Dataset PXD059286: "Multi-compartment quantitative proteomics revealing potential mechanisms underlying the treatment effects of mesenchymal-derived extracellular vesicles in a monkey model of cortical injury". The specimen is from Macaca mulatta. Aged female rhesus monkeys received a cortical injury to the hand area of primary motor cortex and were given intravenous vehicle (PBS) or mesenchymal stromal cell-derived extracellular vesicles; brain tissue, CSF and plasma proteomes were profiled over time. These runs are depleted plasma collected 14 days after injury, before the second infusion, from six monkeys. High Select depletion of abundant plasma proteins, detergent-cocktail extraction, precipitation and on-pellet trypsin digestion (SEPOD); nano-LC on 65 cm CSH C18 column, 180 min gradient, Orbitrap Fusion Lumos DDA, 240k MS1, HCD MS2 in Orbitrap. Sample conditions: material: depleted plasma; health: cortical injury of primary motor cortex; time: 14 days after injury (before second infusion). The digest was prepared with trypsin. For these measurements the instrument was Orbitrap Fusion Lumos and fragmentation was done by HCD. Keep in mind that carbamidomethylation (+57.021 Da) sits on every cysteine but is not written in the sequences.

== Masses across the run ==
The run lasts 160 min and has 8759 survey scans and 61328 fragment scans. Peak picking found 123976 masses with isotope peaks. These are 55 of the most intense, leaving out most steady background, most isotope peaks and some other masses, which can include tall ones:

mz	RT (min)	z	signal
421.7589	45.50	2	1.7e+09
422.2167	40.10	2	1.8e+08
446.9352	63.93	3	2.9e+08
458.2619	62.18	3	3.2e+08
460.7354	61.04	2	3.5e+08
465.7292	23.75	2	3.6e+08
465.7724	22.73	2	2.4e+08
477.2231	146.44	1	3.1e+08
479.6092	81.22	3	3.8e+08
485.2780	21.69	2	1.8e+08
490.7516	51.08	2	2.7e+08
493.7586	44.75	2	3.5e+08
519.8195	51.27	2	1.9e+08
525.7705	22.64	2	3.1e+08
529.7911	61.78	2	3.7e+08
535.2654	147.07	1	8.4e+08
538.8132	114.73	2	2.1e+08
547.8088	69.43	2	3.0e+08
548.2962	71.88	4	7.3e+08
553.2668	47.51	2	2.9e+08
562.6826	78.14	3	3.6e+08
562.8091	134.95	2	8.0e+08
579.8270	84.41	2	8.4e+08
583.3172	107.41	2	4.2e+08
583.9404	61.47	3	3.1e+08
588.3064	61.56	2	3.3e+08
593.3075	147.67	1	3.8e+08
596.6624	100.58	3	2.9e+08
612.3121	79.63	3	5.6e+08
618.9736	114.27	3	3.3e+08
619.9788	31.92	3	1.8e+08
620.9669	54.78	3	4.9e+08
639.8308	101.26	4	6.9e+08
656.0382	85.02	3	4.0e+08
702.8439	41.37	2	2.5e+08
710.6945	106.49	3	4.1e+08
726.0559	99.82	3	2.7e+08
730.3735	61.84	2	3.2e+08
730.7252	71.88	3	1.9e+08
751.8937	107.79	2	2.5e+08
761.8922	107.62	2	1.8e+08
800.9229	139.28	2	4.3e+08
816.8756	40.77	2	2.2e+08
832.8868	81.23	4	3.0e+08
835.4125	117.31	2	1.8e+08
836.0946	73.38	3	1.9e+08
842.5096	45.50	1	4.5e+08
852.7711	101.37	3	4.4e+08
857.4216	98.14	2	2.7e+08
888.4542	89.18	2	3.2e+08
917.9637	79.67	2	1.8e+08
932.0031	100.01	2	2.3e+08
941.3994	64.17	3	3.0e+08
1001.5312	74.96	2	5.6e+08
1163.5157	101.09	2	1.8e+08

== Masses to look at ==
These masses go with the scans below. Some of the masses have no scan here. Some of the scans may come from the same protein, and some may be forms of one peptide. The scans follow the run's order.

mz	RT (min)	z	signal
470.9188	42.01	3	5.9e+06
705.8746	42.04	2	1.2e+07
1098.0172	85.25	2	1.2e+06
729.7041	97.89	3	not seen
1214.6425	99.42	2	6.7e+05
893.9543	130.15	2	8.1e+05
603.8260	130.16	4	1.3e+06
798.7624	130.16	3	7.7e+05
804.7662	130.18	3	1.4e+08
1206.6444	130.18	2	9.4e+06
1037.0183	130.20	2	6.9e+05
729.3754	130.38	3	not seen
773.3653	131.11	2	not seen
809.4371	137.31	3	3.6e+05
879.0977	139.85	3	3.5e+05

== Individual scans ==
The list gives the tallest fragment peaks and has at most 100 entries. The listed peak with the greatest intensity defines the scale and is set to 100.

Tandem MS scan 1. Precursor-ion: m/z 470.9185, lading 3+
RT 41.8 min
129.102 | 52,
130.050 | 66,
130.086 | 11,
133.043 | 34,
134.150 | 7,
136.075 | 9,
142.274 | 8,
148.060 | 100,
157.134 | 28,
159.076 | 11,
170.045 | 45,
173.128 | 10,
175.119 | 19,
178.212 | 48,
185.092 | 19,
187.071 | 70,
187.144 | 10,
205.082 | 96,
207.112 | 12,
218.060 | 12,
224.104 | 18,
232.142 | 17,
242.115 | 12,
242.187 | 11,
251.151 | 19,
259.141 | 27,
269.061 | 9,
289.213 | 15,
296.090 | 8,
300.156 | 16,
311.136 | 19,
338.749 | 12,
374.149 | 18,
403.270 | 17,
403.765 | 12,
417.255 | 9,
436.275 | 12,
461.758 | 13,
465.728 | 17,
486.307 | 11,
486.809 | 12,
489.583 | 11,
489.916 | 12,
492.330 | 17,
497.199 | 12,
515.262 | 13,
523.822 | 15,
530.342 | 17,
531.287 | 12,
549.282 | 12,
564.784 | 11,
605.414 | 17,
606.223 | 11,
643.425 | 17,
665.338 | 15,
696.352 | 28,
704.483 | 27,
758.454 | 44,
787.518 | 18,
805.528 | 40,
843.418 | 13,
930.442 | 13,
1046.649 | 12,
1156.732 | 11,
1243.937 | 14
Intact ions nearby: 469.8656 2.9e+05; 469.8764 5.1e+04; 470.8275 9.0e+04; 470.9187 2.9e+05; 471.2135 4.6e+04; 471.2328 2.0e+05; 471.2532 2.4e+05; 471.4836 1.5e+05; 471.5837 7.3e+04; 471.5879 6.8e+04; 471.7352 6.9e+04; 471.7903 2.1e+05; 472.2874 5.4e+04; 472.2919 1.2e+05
Peak assignments: y1 +E (148.060), y2 +G (205.082), y6 (606.223), b2 +LK (242.187), b4 +HL (492.330), b5 +I (605.414), b6 +V (704.483), b7 +T (805.528), b7++ (403.270), b10 +PSG (1046.649), b10++ (523.822), y1-H2O (130.050), y2-H2O (187.071), b7-H2O (787.518), b9-H2O++ (486.307), int PSG-H2O (224.104), int PSG (242.115), imm C(cam) (133.043), b9-H2O++ isotope (486.809)
Possible peptides:
* LKHLIVTPSGCGE	firm, 99%

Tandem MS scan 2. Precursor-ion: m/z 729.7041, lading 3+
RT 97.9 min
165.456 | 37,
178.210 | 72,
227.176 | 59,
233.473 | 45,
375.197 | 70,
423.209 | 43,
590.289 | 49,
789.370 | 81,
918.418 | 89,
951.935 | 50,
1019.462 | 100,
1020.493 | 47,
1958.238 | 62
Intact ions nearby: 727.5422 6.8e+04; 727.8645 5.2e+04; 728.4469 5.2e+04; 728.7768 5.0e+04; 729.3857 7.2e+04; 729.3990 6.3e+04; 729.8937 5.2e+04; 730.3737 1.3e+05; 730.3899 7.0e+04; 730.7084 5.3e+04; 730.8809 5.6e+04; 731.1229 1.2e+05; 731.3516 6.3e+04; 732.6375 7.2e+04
Peak assignments: y3 +AER (375.197), y7 (789.370), y8 +E (918.418), y9 +T (1019.462), b2 +IL (227.176)
Possible peptides:
* ILLQGTPVAQM[+15.9949]TEDAIDAER	good, 90%

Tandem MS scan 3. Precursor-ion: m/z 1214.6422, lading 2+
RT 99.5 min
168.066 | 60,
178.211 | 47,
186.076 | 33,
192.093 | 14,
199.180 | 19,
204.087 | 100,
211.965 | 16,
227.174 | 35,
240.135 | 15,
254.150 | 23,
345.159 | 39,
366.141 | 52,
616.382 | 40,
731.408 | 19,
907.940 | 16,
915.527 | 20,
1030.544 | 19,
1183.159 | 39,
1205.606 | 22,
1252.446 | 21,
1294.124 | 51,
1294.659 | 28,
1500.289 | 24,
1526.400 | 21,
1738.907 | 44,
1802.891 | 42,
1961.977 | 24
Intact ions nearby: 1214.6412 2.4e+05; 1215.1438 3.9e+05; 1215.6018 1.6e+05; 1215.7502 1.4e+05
Compared with scan 2, this peptide measures about 241.18 Da heavier. Shared peaks include scan 2's b2. Shifted by that mass: that scan's y3 to 616.382 (y5 here), y7 to 1030.544 (y9 here).
Peak assignments: y5 (616.382), y6 +D (731.408), y8 +AI (915.527), y9 +D (1030.544), y16 (1802.891), b2 +IL (227.174), y16-CH4SO (1738.907), a2 (199.180)
Possible peptides:
* ILLQGTPVAQM[+15.9949]TEDAIDAERLK	good, 90%

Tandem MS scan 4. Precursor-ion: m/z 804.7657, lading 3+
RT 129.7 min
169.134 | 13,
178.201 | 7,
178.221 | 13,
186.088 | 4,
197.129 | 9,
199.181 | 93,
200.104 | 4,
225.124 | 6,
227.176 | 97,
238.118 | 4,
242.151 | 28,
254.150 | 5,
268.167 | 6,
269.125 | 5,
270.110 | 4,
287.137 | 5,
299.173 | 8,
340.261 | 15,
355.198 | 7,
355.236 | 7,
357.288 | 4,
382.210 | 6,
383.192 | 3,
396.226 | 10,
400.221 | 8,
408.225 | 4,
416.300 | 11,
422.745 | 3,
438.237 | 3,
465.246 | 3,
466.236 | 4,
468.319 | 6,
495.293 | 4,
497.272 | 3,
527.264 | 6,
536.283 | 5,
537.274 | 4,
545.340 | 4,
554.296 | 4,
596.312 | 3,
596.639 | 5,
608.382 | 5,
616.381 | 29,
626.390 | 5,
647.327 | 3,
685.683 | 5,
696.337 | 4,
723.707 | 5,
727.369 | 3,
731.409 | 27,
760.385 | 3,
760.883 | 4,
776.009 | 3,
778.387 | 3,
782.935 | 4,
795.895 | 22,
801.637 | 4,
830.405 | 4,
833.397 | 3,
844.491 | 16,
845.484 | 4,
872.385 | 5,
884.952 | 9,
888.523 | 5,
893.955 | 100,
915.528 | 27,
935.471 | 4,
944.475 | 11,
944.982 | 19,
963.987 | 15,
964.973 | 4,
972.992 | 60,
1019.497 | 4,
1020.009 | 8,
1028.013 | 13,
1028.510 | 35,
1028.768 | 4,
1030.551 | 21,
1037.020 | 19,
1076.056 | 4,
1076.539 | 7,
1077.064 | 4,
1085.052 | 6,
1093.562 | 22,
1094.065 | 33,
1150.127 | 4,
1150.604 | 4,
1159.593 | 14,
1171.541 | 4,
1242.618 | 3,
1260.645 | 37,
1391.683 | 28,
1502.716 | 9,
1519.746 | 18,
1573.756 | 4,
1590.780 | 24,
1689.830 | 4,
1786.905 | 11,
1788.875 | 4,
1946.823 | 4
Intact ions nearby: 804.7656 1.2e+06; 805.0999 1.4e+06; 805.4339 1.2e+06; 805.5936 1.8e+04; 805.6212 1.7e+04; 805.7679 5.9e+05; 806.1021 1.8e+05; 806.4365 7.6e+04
Compared with scan 3, this peptide measures about 15.99 Da lighter. The peaks in common include that scan's b2, y5, y6, y8 and y9. Shifted by that mass: scan 3's y16 to 1786.905.
Peak assignments: y3 +RLK (416.300), y4 +E (545.340), y5 +A (616.381), y6 +D (731.409), y7 +I (844.491), y7++ (422.745), y8 +A (915.528), y9 +D (1030.551), y10 +E (1159.593), y11 +T (1260.645), y12 +M (1391.683), y13 +Q (1519.746), y13++ (760.385), y14 +A (1590.780), y14++ (795.895), y16 +PV (1786.905), y16++ (893.955), y17++ +T (944.475), y18++ +G (972.992), y19++ +Q (1037.020), y20++ +L (1093.562), b2 +IL (227.176), b3 +L (340.261), b4 +Q (468.319), b6 +GT (626.390), b20++ (1077.064), y13-NH3 (1502.716), y14-NH3 (1573.756), y16-H2O++ (884.952), y17-H2O++ (935.471), y18-H2O++ (963.987), y19-H2O++ (1028.013), y19-NH3++ (1028.510), y20-NH3++ (1085.052), b6-H2O (608.382), a2 (199.181), int PV-CO (169.134), int QG (186.088), int PV (197.129), int AQ (200.104), int LQ (242.151), int PVA (268.167), int QGT-H2O (269.125), int QGT (287.137), int LQG (299.173), int GTPV (355.198), int LLQ (355.236), int PVAQ (396.226), int LQGT (400.221), int PVAQM (527.264), y13++ isotope (760.883), y17++ isotope (944.982), y20++ isotope (1094.065)
Possible peptides:
* ILLQGTPVAQMTEDAIDAERLK	firm, 99%

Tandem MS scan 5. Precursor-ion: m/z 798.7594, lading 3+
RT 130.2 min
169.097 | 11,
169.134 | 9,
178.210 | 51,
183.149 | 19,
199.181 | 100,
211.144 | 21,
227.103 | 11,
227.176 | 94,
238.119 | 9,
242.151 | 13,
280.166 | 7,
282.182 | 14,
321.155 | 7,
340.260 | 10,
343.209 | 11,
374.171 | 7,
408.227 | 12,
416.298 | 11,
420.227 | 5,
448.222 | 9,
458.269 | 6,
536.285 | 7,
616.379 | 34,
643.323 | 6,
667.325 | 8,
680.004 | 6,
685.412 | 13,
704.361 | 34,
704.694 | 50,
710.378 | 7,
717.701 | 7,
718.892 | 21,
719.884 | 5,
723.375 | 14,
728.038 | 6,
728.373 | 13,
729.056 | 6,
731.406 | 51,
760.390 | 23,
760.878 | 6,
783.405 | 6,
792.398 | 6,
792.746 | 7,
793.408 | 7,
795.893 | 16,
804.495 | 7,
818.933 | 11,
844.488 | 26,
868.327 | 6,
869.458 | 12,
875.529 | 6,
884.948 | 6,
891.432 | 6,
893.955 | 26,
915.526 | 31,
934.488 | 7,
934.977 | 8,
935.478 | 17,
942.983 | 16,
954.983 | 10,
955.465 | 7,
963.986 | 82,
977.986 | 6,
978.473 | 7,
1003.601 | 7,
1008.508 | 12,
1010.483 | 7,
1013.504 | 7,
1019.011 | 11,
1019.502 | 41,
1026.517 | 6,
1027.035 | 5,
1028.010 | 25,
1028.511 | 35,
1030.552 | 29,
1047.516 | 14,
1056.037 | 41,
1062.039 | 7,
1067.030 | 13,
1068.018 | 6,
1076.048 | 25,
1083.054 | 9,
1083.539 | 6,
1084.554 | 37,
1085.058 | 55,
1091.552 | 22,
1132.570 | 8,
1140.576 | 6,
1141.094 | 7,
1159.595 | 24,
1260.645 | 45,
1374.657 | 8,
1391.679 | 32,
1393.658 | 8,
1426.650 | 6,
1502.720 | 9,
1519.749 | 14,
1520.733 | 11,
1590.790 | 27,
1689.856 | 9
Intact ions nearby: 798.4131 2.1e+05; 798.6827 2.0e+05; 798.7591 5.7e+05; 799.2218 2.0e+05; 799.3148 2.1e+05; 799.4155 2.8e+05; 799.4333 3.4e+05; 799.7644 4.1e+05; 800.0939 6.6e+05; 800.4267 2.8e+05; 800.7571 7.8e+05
Against scan 4, this peptide measures about 18.02 Da lighter. Recurring here: scan 4's y9, y10, y11, y12, y13, y14, y14++ and y16++. Moved by the same mass, divided by the ion's charge: scan 4's y17++ to 935.478, y18++ to 963.986, y19++ to 1028.010, y20++ to 1084.554.
Peak assignments: y3 +RLK (416.298), y5 +AE (616.379), y6 +D (731.406), y7 +I (844.488), y8 +A (915.526), y8++ (458.269), y9 +D (1030.552), y10 +E (1159.595), y11 +T (1260.645), y12 +M (1391.679), y13 +Q (1519.749), y14 +A (1590.790), y14++ (795.893), y15 +V (1689.856), y16++ +P (893.955), y17++ +T[-18.0106] (935.478), y18++ +G (963.986), y19++ +Q (1028.010), y20++ +L (1084.554), y20+++ (723.375), y21++ +L (1141.094), b2 +IL (227.176), b3 +L (340.260), b8 (804.495), b9 +A (875.529), b10 +Q (1003.601), y12-NH3 (1374.657), y13-NH3 (1502.720), y16-H2O++ (884.948), y18-H2O++ (954.983), y18-NH3++ (955.465), y19-H2O++ (1019.011), y19-NH3++ (1019.502), y20-NH3++ (1076.048), a2 (199.181), int GT[-18.0106]P (238.119), int LQ (242.151), int T[-18.0106]PV (280.166), y19++ isotope (1028.511), y20++ isotope (1085.058)
Possible peptides:
* ILLQGT[-18.0106]PVAQMTEDAIDAERLK	good, 90%

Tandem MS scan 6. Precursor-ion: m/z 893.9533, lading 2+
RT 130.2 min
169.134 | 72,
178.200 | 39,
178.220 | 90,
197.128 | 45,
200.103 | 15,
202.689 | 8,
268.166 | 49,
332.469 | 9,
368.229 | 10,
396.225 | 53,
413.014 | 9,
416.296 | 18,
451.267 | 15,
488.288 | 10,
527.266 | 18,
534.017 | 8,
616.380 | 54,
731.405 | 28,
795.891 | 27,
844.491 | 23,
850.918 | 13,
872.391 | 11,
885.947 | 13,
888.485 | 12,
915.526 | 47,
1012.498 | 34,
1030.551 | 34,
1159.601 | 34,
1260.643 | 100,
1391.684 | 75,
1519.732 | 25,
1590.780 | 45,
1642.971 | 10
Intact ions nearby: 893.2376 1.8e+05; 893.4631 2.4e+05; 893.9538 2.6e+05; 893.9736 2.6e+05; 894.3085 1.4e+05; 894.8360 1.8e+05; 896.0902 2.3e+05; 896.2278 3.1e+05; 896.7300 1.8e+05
Compared with scan 4, the neutral mass is about 625.38 Da lighter. The two peak together, so the shorter may have broken off the longer in the ion source. Recurring here: scan 4's y8, y9, y10, y11, y12, y13, y14 and y14++.
Peak assignments: y3 +RLK (416.296), y5 +AE (616.380), y6 +D (731.405), y7 +I (844.491), y8 +A (915.526), y9 +D (1030.551), y10 +E (1159.601), y11 +T (1260.643), y12 +M (1391.684), y13 +Q (1519.732), y14 +A (1590.780), y14++ (795.891), b2 +PV (197.128), b3 +A (268.166), b4 +Q (396.225), b5 +M (527.266), b8 +TED (872.391), a2 (169.134), a4 (368.229), int AQ (200.103)
Possible peptides:
* PVAQMTEDAIDAERLK	firm, 99%

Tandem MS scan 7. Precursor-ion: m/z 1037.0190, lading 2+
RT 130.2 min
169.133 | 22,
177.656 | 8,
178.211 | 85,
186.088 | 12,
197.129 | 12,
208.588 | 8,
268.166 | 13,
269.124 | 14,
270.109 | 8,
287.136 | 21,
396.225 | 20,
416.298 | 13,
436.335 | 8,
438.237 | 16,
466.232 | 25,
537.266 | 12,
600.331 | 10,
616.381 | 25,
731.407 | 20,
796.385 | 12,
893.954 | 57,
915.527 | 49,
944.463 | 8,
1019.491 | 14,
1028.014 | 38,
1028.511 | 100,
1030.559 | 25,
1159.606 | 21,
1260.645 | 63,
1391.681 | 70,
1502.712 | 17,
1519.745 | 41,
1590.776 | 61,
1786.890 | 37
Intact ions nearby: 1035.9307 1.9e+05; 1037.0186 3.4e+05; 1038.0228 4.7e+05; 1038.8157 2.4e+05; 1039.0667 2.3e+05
Compared with scan 6, this peptide measures about 286.13 Da heavier. Recurring here: that scan's y6, y8, y9, y10, y11, y12, y13 and y14.
Peak assignments: y3 +RLK (416.298), y5 +AE (616.381), y6 +D (731.407), y8 +AI (915.527), y9 +D (1030.559), y10 +E (1159.606), y11 +T (1260.645), y12 +M (1391.681), y13 +Q (1519.745), y14 +A (1590.776), y16 +PV (1786.890), y16++ (893.954), y17++ +T (944.463), b2 +QG (186.088), b3 +T (287.136), y13-NH3 (1502.712), b3-H2O (269.124), b3-NH3 (270.109), b5-NH3 (466.232), b6-NH3 (537.266), p-H2O++ (1028.014), p-NH3++ (1028.511), int PV-CO (169.133), int PV (197.129), int PVA (268.166), int PVAQ (396.225)
Possible peptides:
* QGTPVAQMTEDAIDAERLK	firm, 99%

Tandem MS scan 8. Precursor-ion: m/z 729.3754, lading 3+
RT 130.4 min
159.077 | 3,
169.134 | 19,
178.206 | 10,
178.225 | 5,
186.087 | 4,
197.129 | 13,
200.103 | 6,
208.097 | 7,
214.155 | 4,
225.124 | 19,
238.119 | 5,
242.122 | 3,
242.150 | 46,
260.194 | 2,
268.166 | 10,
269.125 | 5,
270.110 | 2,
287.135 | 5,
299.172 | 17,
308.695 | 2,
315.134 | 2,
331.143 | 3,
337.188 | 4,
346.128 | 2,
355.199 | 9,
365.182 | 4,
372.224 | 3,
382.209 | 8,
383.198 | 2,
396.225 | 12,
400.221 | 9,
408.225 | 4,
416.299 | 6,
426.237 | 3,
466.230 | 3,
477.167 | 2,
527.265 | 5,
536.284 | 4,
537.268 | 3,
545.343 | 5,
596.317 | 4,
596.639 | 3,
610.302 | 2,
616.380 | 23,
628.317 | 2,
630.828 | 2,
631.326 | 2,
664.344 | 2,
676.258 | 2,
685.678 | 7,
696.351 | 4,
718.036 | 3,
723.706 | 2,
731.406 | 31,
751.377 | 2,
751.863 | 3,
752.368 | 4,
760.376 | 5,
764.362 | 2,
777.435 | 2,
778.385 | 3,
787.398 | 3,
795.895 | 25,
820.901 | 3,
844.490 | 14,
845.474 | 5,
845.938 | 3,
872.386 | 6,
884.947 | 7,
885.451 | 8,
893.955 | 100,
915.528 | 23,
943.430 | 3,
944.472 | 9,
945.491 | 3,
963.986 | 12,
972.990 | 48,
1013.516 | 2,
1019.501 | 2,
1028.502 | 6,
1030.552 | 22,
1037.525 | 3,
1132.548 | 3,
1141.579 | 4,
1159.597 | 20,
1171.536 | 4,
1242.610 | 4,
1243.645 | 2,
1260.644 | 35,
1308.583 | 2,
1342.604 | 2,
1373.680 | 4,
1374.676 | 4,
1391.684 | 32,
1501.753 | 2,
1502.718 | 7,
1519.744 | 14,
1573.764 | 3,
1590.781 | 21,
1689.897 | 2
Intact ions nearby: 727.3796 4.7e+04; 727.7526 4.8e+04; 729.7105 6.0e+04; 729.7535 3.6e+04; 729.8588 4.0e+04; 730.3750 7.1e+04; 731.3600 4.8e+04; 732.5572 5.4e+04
Compared with scan 7, this peptide measures about 113.08 Da heavier. Recurring here: that scan's y9, y10, y11, y12, y13, y14, y16++ and y17++. Moved by the same mass: scan 7's b2 to 299.172 (b3 here), b3 to 400.221 (b4 here).
Peak assignments: y2 +LK (260.194), y3 +R (416.299), y4 +E (545.343), y5 +A (616.380), y5++ (308.695), y6 +D (731.406), y7 +I (844.490), y8 +A (915.528), y9 +D (1030.552), y10 +E (1159.597), y11 +T (1260.644), y11++ (630.828), y12 +M (1391.684), y12++ (696.351), y13 +Q (1519.744), y13++ (760.376), y14 +A (1590.781), y14++ (795.895), y16++ +PV (893.955), y17++ +T (944.472), y18++ +G (972.990), b2 +LQ (242.150), b3 +G (299.172), b4 +T (400.221), y10-H2O (1141.579), y12-H2O (1373.680), y13-NH3 (1502.718), y13-H2O++ (751.377), y13-NH3++ (751.863), y14-NH3 (1573.764), y16-H2O++ (884.947), y16-NH3++ (885.451), y18-H2O++ (963.986), y19-NH3++ (1028.502), b2-NH3 (225.124), b4-H2O (382.209), a2 (214.155), a4 (372.224), p-NH3+++ (723.706), int GT (159.077), int PV-CO (169.134), int QG (186.087), int PV (197.129), int AQ (200.103), int PVA (268.166), int QGT-H2O (269.125), int QGT (287.135), int AQM (331.143), int GTPV (355.199), int PVAQ (396.225), int MTED (477.167), int PVAQM (527.265), int PVAQMT (628.317), y11++ isotope (631.326), y13-NH3++ isotope (752.368), y12-H2O isotope (1374.676)
Possible peptides:
* LQGTPVAQMTEDAIDAERLK	firm, 99%

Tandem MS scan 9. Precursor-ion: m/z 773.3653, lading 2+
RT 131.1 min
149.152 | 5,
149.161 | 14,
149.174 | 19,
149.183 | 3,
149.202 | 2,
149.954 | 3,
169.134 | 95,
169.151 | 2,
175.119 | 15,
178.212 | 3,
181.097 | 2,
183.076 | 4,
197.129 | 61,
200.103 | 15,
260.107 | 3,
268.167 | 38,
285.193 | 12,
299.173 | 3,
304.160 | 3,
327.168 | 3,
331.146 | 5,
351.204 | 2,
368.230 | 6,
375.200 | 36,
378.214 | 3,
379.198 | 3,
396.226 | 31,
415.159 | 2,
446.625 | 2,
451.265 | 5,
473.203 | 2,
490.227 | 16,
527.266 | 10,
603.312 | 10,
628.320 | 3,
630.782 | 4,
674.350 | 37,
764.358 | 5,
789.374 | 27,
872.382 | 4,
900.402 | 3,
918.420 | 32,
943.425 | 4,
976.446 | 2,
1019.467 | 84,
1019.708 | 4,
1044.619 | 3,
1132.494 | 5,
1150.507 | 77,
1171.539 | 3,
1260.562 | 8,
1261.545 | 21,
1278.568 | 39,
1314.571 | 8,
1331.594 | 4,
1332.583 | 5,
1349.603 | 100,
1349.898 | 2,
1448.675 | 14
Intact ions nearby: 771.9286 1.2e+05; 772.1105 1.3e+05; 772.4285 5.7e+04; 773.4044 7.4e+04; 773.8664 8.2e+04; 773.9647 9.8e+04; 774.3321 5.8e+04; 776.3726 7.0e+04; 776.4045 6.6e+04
Against scan 6, this peptide measures about 241.18 Da lighter. Recurring here: scan 6's b2, b3, b4, b5 and b8. Moved by the same mass: scan 6's y3 to 175.119 (y1 here), y5 to 375.200 (y3 here), y6 to 490.227 (y4 here), y7 to 603.312 (y5 here), y8 to 674.350 (y6 here).
Peak assignments: y1 +R (175.119), y2 +E (304.160), y3 +A (375.200), y4 +D (490.227), y5 +I (603.312), y6 +A (674.350), y7 +D (789.374), y8 +E (918.420), y9 +T (1019.467), y10 +M (1150.507), y11 +Q (1278.568), y12 +A (1349.603), y13 +V (1448.675), b2 +PV (197.129), b3 +A (268.167), b4 +Q (396.226), b5 +M (527.266), b6 +T (628.320), b8 +ED (872.382), b9 +A (943.425), b11 +ID (1171.539), y4-NH3 (473.203), y8-H2O (900.402), y10-H2O (1132.494), y11-H2O (1260.562), y11-NH3 (1261.545), y11-H2O++ (630.782), y12-H2O (1331.594), y12-NH3 (1332.583), b4-H2O (378.214), b4-NH3 (379.198), a2 (169.134), a4 (368.230), p-H2O++ (764.358), int AQ (200.103), int QM (260.107), int VAQ (299.173), int AQM (331.146)
Possible peptides:
* PVAQMTEDAIDAER	firm, 99%

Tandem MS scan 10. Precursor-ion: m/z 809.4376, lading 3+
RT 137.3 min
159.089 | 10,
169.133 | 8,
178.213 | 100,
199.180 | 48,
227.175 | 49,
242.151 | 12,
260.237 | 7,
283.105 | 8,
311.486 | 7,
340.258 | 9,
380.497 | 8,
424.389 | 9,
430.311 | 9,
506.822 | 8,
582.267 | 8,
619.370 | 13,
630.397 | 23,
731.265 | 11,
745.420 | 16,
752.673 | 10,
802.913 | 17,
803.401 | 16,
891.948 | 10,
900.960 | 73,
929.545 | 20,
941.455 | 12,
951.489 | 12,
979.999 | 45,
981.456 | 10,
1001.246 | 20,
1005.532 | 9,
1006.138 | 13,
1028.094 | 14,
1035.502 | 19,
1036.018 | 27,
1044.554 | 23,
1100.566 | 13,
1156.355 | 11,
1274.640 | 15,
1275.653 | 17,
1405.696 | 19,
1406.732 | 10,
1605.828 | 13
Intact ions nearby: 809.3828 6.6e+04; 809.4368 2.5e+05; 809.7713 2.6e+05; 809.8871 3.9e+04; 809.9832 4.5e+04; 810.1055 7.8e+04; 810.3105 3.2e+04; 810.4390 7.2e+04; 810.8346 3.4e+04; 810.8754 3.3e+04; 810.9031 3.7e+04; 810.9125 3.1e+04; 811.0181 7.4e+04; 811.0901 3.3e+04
Relative to scan 4, the neutral mass is about 14.02 Da heavier. Recurring here: scan 4's b2 and b3. Shifted by that mass: scan 4's y3 to 430.311, y5 to 630.397, y6 to 745.420, y8 to 929.545, y9 to 1044.554.
Peak assignments: y3 +R[+14.0157]LK (430.311), y5 +AE (630.397), y6 +D (745.420), y8 +AI (929.545), y9 +D (1044.554), y11 +TE (1274.640), y12 +M (1405.696), y14++ +AQ (802.913), y16++ +PV (900.960), y17++ +T (951.489), y18++ +G (979.999), y20++ +LQ (1100.566), b2 +IL (227.175), b3 +L (340.258), y16-H2O++ (891.948), y19-NH3++ (1035.502), a2 (199.180), int LQ (242.151), y11 isotope (1275.653)
Possible peptides:
* ILLQGTPVAQMTEDAIDAER[+14.0157]LK	good, 85%

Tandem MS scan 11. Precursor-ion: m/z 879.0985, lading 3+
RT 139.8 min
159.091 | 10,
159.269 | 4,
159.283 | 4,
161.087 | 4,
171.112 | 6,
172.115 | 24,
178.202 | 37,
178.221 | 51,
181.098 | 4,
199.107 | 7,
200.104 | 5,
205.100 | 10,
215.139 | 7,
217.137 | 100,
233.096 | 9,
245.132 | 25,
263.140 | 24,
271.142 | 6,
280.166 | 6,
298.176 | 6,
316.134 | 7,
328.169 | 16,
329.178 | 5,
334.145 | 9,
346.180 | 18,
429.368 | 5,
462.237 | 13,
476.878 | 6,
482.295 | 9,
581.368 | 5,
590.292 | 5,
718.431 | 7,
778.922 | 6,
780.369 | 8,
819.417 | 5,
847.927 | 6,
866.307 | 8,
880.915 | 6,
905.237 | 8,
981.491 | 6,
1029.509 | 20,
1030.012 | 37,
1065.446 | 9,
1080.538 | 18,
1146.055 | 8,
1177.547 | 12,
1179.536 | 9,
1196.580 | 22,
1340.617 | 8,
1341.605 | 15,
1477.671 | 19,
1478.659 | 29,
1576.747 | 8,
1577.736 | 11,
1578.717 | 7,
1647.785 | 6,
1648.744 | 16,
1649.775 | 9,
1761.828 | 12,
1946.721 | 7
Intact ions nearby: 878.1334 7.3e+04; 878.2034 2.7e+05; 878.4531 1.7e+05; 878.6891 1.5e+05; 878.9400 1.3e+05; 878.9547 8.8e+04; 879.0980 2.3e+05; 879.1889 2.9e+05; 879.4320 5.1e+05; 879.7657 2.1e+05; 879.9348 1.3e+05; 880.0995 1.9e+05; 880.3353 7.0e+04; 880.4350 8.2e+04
Peak assignments: y3 +WEK (462.237), y4 +Q (590.292), y9 (1177.547), y10 +Y (1340.617), y11 +H (1477.671), y12 +V (1576.747), y13 +A (1647.785), y14++ +I (880.915), y17++ +PTV (1029.509), b2 +MI (245.132), b3 +T (346.180), y12-NH3++ (780.369), b3-H2O (328.169), a2 (217.137), int PTV-H2O (280.166), int PTV (298.176), int TMT-H2O (316.134), int TMT (334.145), int PTVIAV (581.368), imm W (159.091), y17++ isotope (1030.012)
Possible peptides:
* MITMTPTVIAVHYLDETEQWEK	firm, 99%

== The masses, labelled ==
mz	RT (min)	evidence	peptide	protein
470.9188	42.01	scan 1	LKHLIVTPSGCGE	Complement C3 (H9EXI6)
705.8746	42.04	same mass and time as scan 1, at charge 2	LKHLIVTPSGCGE	Complement C3 (H9EXI6)
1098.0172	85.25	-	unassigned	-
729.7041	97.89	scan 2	ILLQGTPVAQM[+15.9949]TEDAIDAER	Complement C3 (H9EXI6)
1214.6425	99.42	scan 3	ILLQGTPVAQM[+15.9949]TEDAIDAERLK	Complement C3 (H9EXI6)
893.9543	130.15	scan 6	PVAQMTEDAIDAERLK	Complement C3 (H9EXI6)
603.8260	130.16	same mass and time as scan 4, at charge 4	ILLQGTPVAQMTEDAIDAERLK	Complement C3 (H9EXI6)
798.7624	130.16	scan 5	ILLQGT[-18.0106]PVAQMTEDAIDAERLK	Complement C3 (H9EXI6)
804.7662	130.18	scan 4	ILLQGTPVAQMTEDAIDAERLK	Complement C3 (H9EXI6)
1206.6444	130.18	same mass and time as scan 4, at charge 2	ILLQGTPVAQMTEDAIDAERLK	Complement C3 (H9EXI6)
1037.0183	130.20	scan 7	QGTPVAQMTEDAIDAERLK	Complement C3 (H9EXI6)
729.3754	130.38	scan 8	LQGTPVAQMTEDAIDAERLK	Complement C3 (H9EXI6)
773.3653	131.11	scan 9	PVAQMTEDAIDAER	Complement C3 (H9EXI6)
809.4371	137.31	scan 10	ILLQGTPVAQMTEDAIDAER[+14.0157]LK	Complement C3 (H9EXI6)
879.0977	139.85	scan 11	MITMTPTVIAVHYLDETEQWEK	Complement C3 (H9EXI6)

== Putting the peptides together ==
- Scans 1, 2, 3, 4, 5, 6, 7, 8, 9, 10 and 11: 8 peptides of Complement C3 (C3, H9EXI6). These scans cover residues 980-1012 and 1015-1036 of its 1663 residues.